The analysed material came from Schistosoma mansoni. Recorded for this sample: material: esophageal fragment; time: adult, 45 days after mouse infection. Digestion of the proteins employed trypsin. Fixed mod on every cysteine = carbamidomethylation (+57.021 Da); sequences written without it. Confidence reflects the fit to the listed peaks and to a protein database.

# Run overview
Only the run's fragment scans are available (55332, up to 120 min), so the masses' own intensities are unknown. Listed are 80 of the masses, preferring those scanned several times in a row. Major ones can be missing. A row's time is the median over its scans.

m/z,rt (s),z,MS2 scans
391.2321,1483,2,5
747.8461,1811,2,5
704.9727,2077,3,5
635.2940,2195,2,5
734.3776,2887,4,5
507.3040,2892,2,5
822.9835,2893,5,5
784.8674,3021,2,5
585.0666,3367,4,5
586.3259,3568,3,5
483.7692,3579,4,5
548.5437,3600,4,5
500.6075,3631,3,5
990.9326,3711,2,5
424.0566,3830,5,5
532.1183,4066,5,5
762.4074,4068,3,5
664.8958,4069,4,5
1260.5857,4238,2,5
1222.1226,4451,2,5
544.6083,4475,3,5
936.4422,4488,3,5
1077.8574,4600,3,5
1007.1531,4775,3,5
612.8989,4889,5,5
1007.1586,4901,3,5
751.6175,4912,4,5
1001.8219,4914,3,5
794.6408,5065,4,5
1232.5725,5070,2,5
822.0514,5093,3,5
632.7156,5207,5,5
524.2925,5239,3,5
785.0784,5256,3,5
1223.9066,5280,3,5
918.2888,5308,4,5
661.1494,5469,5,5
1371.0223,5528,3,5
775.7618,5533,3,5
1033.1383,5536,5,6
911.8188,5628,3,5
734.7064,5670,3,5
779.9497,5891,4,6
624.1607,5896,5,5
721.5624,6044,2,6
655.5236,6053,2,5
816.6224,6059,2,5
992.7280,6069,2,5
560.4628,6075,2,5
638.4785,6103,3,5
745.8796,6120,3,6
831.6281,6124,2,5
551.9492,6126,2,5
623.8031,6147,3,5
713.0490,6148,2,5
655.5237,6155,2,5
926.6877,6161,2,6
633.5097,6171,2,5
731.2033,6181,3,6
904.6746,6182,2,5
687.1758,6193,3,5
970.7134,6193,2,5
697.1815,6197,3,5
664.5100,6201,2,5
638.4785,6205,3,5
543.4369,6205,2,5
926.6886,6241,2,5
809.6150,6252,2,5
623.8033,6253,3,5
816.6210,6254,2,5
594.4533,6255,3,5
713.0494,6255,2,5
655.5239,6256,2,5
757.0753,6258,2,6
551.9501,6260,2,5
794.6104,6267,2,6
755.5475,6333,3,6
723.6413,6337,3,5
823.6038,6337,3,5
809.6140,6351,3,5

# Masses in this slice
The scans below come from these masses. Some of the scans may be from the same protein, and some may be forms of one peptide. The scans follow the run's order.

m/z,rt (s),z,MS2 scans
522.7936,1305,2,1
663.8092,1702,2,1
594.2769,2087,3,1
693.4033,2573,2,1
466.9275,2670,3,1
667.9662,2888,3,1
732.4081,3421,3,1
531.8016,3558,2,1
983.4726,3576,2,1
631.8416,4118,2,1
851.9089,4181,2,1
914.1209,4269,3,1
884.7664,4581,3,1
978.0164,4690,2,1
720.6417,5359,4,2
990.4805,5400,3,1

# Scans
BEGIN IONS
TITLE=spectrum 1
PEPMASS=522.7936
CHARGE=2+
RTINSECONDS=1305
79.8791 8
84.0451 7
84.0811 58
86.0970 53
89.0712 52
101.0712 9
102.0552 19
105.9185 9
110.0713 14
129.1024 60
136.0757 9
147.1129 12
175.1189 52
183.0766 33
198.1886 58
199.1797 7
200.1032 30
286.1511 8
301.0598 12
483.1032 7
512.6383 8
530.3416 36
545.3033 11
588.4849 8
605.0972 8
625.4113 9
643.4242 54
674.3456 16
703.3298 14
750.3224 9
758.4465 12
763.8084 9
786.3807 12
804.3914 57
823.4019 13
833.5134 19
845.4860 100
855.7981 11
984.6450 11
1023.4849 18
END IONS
Candidates: {"AQSDLLNKR": 0.99}
Source protein: t-SNARE coiled-coil homology domain-containing protein (A0A5K4FAV0)
Assigned peaks: 845.4860 = y7, 84.0811 = immonium K-NH3, 643.4242 = y5, 86.0970 = immonium L/I, 175.1189 = y1, 530.3416 = y4, 183.0766 = b2-NH3, 200.1032 = b2, 758.4465 = y6, 101.0712 = immonium Q, 84.0451 = immonium Q-NH3

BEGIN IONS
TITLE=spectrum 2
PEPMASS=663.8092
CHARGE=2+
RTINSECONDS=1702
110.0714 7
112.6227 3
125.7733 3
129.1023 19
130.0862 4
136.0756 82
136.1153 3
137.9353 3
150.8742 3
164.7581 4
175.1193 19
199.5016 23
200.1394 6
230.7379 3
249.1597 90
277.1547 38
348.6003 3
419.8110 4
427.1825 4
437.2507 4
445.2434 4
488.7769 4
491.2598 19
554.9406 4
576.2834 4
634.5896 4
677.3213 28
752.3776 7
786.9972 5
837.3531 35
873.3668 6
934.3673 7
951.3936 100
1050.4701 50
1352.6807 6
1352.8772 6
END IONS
Candidates: {"YLVNCGESTQR": 0.99}
Source protein: ribonuclease Z (A0A3Q0KDY9)
Assigned peaks: 951.3936 = y8, 249.1597 = a2, 136.0756 = immonium Y, 1050.4701 = y9, 277.1547 = b2, 837.3531 = y7, 677.3213 = y6, 175.1193 = y1, 491.2598 = y4, 934.3673 = y8-NH3

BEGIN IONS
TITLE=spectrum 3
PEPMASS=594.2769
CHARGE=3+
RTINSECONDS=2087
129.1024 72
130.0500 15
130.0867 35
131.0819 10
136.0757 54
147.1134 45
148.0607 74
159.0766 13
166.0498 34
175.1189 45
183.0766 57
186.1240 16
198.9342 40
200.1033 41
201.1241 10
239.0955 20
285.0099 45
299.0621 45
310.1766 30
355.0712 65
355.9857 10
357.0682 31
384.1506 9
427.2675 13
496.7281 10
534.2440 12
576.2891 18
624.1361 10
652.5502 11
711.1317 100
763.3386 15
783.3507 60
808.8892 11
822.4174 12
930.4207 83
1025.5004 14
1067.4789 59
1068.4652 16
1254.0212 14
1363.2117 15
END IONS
Candidates: {"AQENSALHFSEEQYK": 0.90}
Source protein: Nucleoprotein TPR (A0A3Q0KR67)
Assigned peaks: 930.4207 = y7, 129.1024 = y1-H2O, 783.3507 = y6, 1067.4789 = y8, 183.0766 = b2-NH3, 136.0757 = immonium Y, 147.1134 = y1, 200.1033 = b2, 130.0867 = y1-NH3, 310.1766 = y2, 534.2440 = y8²⁺

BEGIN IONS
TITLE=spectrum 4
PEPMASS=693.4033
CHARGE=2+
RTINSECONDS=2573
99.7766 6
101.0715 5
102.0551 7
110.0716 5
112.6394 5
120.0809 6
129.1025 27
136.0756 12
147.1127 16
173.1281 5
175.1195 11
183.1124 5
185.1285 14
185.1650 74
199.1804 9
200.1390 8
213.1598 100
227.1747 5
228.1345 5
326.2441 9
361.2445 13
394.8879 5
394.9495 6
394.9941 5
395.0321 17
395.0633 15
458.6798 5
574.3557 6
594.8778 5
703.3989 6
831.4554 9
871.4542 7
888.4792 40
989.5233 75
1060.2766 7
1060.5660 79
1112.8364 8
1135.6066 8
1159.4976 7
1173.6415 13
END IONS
Candidates: {"VLIATGQENVTIK": 0.99}
Source protein: Protein-serine/threonine kinase (A0A3Q0KH84)
Assigned peaks: 213.1598 = b2, 1060.5660 = y10, 989.5233 = y9, 185.1650 = a2, 888.4792 = y8, 129.1025 = y1-H2O, 147.1127 = y1, 185.1285 = IA internal, 361.2445 = y3, 1173.6415 = y11, 831.4554 = y7, 326.2441 = b3, 199.1804 = LI-CO internal, 102.0551 = immonium E, 871.4542 = y8-NH3, 703.3989 = y6, 574.3557 = y5, 227.1747 = LI internal, 101.0715 = immonium Q

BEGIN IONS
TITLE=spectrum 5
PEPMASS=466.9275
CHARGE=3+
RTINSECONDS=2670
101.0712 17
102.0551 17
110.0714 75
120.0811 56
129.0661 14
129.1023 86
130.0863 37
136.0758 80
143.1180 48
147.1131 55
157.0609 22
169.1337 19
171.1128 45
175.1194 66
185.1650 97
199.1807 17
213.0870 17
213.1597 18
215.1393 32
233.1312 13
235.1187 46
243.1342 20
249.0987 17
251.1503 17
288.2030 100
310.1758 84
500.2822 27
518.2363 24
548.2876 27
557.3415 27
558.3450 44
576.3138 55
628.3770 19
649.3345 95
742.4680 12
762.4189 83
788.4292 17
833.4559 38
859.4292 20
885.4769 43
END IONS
Candidates: {"VLETAPHILDYK": 0.90}
Source protein: Rna-binding protein musashi-related (A0A3Q0KQN1)
Assigned peaks: 185.1650 = a2, 129.1023 = y1-H2O, 310.1758 = y2, 136.0758 = immonium Y, 110.0714 = immonium H, 147.1131 = y1, 576.3138 = PHILD internal, 885.4769 = y7, 130.0863 = y1-NH3, 213.1597 = b2, 788.4292 = y6, 102.0551 = immonium E

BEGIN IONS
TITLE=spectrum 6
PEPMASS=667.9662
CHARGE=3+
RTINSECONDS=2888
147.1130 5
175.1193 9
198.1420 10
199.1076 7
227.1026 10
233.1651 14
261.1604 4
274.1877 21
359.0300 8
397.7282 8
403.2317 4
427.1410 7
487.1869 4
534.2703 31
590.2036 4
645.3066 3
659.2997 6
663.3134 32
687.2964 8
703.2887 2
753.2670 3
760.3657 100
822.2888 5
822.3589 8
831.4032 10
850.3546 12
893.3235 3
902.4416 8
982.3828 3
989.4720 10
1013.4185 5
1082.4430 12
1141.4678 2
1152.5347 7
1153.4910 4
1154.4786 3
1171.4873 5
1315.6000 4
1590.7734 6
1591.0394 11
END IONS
Candidates: {"FLCEHYYSAAPEMEVR": 0.99}
Source protein: Protein-serine/threonine kinase (A0A3Q0KH84)
Assigned peaks: 760.3657 = y6, 663.3134 = y5, 534.2703 = y4, 274.1877 = y2, 233.1651 = a2, 1082.4430 = b8-H2O, 850.3546 = b6, 831.4032 = y7, 989.4720 = y9, 227.1026 = PE internal, 175.1193 = y1, 902.4416 = y8, 822.3589 = a6, 687.2964 = b5, 1152.5347 = y10, 199.1076 = PE-CO internal, 427.1410 = CEH internal, 659.2997 = a5, 1013.4185 = b7, 1171.4873 = b9, 403.2317 = y3, 487.1869 = PEME internal, 590.2036 = CEHY internal, 261.1604 = b2, 1315.6000 = y11, 645.3066 = y5-H2O

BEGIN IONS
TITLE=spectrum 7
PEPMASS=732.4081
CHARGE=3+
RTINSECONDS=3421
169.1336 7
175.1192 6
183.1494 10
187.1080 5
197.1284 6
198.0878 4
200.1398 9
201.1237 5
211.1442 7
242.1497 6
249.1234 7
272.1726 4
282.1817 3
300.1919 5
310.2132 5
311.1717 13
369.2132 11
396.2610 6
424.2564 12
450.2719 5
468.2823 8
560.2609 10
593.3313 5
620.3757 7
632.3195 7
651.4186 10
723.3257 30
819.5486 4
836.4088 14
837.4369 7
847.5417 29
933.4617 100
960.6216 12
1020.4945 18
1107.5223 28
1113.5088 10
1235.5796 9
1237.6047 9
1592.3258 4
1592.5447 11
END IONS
Candidates: {"KVPVNLPVLQSSPLYCQPR": 0.99}
Source protein: CUE domain-containing protein (G4VPA5)
Assigned peaks: 933.4617 = y7, 723.3257 = y5, 847.5417 = b8, 1107.5223 = y9, 1020.4945 = y8, 836.4088 = y6, 311.1717 = PVN internal, 424.2564 = PVNL internal, 960.6216 = b9, 651.4186 = b6, 560.2609 = y4, 1235.5796 = y10, 211.1442 = b2-NH3, 169.1336 = VP-CO internal, 620.3757 = PVNLPV internal, 197.1284 = VP internal, 242.1497 = LQ internal, 175.1192 = y1, 310.2132 = LPV internal, 272.1726 = y2, 819.5486 = a8

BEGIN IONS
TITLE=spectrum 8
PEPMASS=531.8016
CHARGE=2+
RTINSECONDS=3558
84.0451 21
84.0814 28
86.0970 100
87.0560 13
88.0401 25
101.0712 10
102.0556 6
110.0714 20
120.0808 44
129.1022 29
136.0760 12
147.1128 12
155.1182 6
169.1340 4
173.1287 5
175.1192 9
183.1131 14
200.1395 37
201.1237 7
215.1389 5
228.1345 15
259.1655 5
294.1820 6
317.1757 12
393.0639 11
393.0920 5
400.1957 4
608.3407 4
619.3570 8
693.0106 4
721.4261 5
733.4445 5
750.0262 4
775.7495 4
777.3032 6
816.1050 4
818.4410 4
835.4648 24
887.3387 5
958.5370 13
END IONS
Candidates: {"NLNLNSLFK": 0.99}
Source protein: Putative follistatin (A0A3Q0KKK5)
Assigned peaks: 86.0970 = immonium L/I, 120.0808 = immonium F, 200.1395 = a2, 129.1022 = y1-H2O, 84.0814 = immonium K-NH3, 835.4648 = y7, 228.1345 = b2, 183.1131 = SL-H2O internal, 87.0560 = a1, 147.1128 = y1, 201.1237 = SL internal, 294.1820 = y2, 721.4261 = y6, 173.1287 = SL-CO internal, 608.3407 = y5, 818.4410 = y7-NH3

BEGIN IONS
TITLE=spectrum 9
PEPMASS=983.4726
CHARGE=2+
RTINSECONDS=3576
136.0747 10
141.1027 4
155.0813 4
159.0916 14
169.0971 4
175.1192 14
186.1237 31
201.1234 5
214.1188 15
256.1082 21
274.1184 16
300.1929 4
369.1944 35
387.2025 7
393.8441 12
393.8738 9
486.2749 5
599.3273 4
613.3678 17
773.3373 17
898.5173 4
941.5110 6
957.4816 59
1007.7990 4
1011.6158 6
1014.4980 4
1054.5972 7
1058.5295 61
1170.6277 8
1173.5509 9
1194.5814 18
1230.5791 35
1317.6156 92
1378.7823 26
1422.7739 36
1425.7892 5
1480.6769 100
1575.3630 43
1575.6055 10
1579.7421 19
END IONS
Candidates: {"WSIVYSGDTPSCPELVR": 0.99}
Source protein: ribonuclease Z (A0A3Q0KDY9)
Assigned peaks: 1480.6769 = y13, 1317.6156 = y12, 1058.5295 = y9, 957.4816 = y8, 1230.5791 = y11, 369.1944 = b3-H2O, 256.1082 = b2-H2O, 1579.7421 = y14, 613.3678 = y5, 274.1184 = b2, 175.1192 = y1, 159.0916 = immonium W, 136.0747 = immonium Y, 1173.5509 = y10, 387.2025 = b3, 201.1234 = SI internal, 486.2749 = b4, 300.1929 = SIV internal

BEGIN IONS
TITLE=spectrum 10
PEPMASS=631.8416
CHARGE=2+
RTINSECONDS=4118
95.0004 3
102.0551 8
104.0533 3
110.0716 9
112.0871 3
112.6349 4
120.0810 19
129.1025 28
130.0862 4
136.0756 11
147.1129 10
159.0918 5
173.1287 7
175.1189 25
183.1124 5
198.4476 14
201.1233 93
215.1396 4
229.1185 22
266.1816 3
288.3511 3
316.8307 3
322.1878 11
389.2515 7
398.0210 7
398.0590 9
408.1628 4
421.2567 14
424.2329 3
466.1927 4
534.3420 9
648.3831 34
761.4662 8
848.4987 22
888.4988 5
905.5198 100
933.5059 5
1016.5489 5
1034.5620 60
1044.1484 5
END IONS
Candidates: {"DLEGSINLVFR": 0.99}
Source protein: CUE domain-containing protein (G4VPA5)
Assigned peaks: 905.5198 = y8, 201.1233 = a2, 1034.5620 = y9, 648.3831 = y5, 175.1189 = y1, 229.1185 = b2, 848.4987 = y7, 120.0810 = immonium F, 421.2567 = y3, 322.1878 = y2, 534.3420 = y4, 761.4662 = y6, 102.0551 = immonium E, 1016.5489 = y9-H2O, 888.4988 = y8-NH3, 112.0871 = immonium R-NH3

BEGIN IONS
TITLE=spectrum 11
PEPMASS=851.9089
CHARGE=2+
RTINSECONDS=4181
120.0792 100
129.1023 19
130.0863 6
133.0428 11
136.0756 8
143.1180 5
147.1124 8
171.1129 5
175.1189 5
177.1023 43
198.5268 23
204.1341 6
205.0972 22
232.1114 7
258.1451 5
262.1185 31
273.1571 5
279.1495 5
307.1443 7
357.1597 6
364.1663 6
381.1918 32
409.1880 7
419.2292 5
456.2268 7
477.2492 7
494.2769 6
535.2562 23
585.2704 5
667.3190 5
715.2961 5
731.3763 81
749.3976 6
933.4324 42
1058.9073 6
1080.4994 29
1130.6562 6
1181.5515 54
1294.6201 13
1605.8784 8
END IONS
Candidates: {"GFGFITFSDPVCVEK": 0.99}
Source protein: Rna-binding protein musashi-related (A0A3Q0KQN1)
Assigned peaks: 120.0792 = immonium F, 731.3763 = y6, 1181.5515 = y10, 177.1023 = a2, 933.4324 = y8, 381.1918 = a4, 262.1185 = b3, 1080.4994 = y9, 535.2562 = y4, 205.0972 = b2, 129.1023 = y1-H2O, 1294.6201 = y11, 133.0428 = immonium C(cam), 147.1124 = y1, 409.1880 = b4, 456.2268 = PVCV internal, 357.1597 = PVC internal, 130.0863 = y1-NH3, 419.2292 = GFIT internal, 258.1451 = y2-H2O, 585.2704 = PVCVE internal

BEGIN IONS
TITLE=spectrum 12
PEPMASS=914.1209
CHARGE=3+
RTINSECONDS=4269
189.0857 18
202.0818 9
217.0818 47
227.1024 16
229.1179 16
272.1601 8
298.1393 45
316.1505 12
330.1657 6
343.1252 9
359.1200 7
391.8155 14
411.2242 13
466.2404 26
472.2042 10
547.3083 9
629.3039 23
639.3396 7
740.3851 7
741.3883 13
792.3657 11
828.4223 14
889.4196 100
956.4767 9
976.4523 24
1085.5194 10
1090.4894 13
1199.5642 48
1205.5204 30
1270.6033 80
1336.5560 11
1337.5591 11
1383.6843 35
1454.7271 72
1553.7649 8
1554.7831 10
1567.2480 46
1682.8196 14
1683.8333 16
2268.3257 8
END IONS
Candidates: {"SAIDSIEDNIEVALANEQSGHSELAK": 0.90}
Source protein: t-SNARE coiled-coil homology domain-containing protein (A0A5K4FAV0)
Assigned peaks: 1270.6033 = y12, 1454.7271 = y14, 1199.5642 = y11, 298.1393 = IDS-H2O internal, 1383.6843 = y13, 1683.8333 = y16 iso1, 828.4223 = y8, 1682.8196 = y16, 741.3883 = y7, 316.1505 = IDS internal, 1085.5194 = y10, 472.2042 = IEDN internal, 547.3083 = y5, 956.4767 = y9, 272.1601 = b3, 359.1200 = EDN internal
Apparently also in the isolation window: SEIPEALLDSNSFMDNSPYYYQR (3+), giving 217.0818 = b2, 330.1657 = b3, 466.2404 = y3, 629.3039 = y4, 740.3851 = b7, 792.3657 = y5, 889.4196 = y6, 976.4523 = y7, 1090.4894 = y8, 1205.5204 = y9, 1336.5560 = y10

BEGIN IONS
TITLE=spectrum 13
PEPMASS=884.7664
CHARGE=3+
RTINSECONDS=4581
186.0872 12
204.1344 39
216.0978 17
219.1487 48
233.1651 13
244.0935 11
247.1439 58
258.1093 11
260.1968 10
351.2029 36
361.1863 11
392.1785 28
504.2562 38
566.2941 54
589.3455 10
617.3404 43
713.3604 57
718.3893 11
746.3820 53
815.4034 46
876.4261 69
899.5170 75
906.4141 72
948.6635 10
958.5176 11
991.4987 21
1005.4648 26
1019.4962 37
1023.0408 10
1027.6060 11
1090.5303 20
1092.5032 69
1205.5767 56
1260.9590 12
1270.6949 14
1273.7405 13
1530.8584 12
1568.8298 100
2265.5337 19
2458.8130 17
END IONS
Candidates: {"VFIGGVATQTTNEELSEYFSQFGK": 0.90}
Source protein: Rna-binding protein musashi-related (A0A3Q0KQN1)
Assigned peaks: 1092.5032 = y9, 876.4261 = y7, 247.1439 = b2, 713.3604 = y6, 1205.5767 = y10, 566.2941 = y5, 219.1487 = a2, 204.1344 = y2, 351.2029 = y3, 1005.4648 = y8

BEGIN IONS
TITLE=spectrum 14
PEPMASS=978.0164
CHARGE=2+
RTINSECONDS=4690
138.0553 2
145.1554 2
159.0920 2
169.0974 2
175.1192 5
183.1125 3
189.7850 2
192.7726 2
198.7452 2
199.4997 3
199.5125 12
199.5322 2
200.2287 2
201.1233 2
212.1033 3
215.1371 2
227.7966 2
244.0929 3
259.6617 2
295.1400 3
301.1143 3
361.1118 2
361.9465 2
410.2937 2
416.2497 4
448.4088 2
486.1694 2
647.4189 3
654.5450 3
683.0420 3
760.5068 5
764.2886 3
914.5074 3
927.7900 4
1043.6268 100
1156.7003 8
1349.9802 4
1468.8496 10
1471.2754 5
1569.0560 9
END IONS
Candidates: {"EGDQGPNTIPADIVFILR": 0.90}
Source protein: Putative dnaj homolog subfamily B member 4 (A0A3Q0KK22)
Assigned peaks: 1043.6268 = y9, 1468.8496 = y13, 1156.7003 = y10, 760.5068 = y6, 175.1192 = y1, 212.1033 = PN internal, 647.4189 = y5, 244.0929 = DQ internal, 301.1143 = GDQ internal, 169.0974 = PA internal, 215.1371 = TI internal

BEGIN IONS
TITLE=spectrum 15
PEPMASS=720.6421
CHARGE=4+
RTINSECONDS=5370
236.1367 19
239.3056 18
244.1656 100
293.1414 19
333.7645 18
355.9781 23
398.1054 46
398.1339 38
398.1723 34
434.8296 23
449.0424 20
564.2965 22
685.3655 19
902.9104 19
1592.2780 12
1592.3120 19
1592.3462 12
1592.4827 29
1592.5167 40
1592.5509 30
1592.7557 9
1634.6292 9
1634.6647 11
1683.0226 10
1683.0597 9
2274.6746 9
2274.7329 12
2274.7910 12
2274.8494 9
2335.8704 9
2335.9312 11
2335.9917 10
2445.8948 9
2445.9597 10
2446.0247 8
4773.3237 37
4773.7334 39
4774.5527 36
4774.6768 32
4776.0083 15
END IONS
Candidates: no peptide assigned

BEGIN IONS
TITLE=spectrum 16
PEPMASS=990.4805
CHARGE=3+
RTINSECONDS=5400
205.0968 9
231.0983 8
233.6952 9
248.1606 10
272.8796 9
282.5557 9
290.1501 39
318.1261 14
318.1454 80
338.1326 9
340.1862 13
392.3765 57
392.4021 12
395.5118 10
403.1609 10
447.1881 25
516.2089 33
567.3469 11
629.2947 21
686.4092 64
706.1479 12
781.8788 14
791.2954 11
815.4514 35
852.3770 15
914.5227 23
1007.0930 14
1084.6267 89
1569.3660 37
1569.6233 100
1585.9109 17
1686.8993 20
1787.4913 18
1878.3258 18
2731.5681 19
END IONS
Candidates: {"(ac)-AGFESLCSYGGITEEEIGLVEPELVTK": 0.90}
Source protein: Nucleoprotein TPR (A0A3Q0KR67)
Assigned peaks: 1084.6267 = y10, 318.1454 = b3, 686.4092 = y6, 290.1501 = a3, 815.4514 = y7, 516.2089 = b5-H2O, 447.1881 = b4, 914.5227 = y8, 629.2947 = b6-H2O, 340.1862 = PEL internal, 248.1606 = y2, 205.0968 = GF internal, 231.0983 = TE internal

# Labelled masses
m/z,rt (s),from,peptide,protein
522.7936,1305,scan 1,AQSDLLNKR,t-SNARE coiled-coil homology domain-containing protein (A0A5K4FAV0)
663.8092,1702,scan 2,YLVNCGESTQR,ribonuclease Z (A0A3Q0KDY9)
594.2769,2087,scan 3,AQENSALHFSEEQYK,Nucleoprotein TPR (A0A3Q0KR67)
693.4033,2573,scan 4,VLIATGQENVTIK,Protein-serine/threonine kinase (A0A3Q0KH84)
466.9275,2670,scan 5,VLETAPHILDYK,Rna-binding protein musashi-related (A0A3Q0KQN1)
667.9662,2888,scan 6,FLCEHYYSAAPEMEVR,Protein-serine/threonine kinase (A0A3Q0KH84)
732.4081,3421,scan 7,KVPVNLPVLQSSPLYCQPR,CUE domain-containing protein (G4VPA5)
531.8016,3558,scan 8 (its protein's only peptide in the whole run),NLNLNSLFK,Putative follistatin (A0A3Q0KKK5) (rests on one peptide)
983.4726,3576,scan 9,WSIVYSGDTPSCPELVR,ribonuclease Z (A0A3Q0KDY9)
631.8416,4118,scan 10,DLEGSINLVFR,CUE domain-containing protein (G4VPA5)
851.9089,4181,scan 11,GFGFITFSDPVCVEK,Rna-binding protein musashi-related (A0A3Q0KQN1)
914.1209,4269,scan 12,SAIDSIEDNIEVALANEQSGHSELAK,t-SNARE coiled-coil homology domain-containing protein (A0A5K4FAV0)
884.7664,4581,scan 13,VFIGGVATQTTNEELSEYFSQFGK,Rna-binding protein musashi-related (A0A3Q0KQN1)
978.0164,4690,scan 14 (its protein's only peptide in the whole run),EGDQGPNTIPADIVFILR,Putative dnaj homolog subfamily B member 4 (A0A3Q0KK22) (rests on one peptide)
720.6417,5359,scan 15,not assigned,-
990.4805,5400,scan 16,(ac)-AGFESLCSYGGITEEEIGLVEPELVTK,Nucleoprotein TPR (A0A3Q0KR67)

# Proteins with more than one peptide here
- Scans 1 and 12: 2 peptides of t-SNARE coiled-coil homology domain-containing protein (A0A5K4FAV0). These scans cover residues 54-62 and 198-223 of its 263 residues.
- Scans 2 and 9: 2 peptides of ribonuclease Z (A0A3Q0KDY9). These scans cover residues 60-70 and 674-690 of its 839 residues.
- Scans 3 and 16: 2 peptides of Nucleoprotein TPR (A0A3Q0KR67). These scans cover residues 2-28 and 53-67 of its 2511 residues.
- Scans 4 and 6: 2 peptides of Protein-serine/threonine kinase (A0A3Q0KH84). These scans cover residues 205-220 and 268-280 of its 412 residues.
- Scans 5, 11 and 13: 3 peptides of Rna-binding protein musashi-related (A0A3Q0KQN1). These scans cover residues 120-146 and 171-194 of its 346 residues.
- Scans 7 and 10: 2 peptides of CUE domain-containing protein (G4VPA5). These scans cover residues 166-176 and 179-197 of its 256 residues.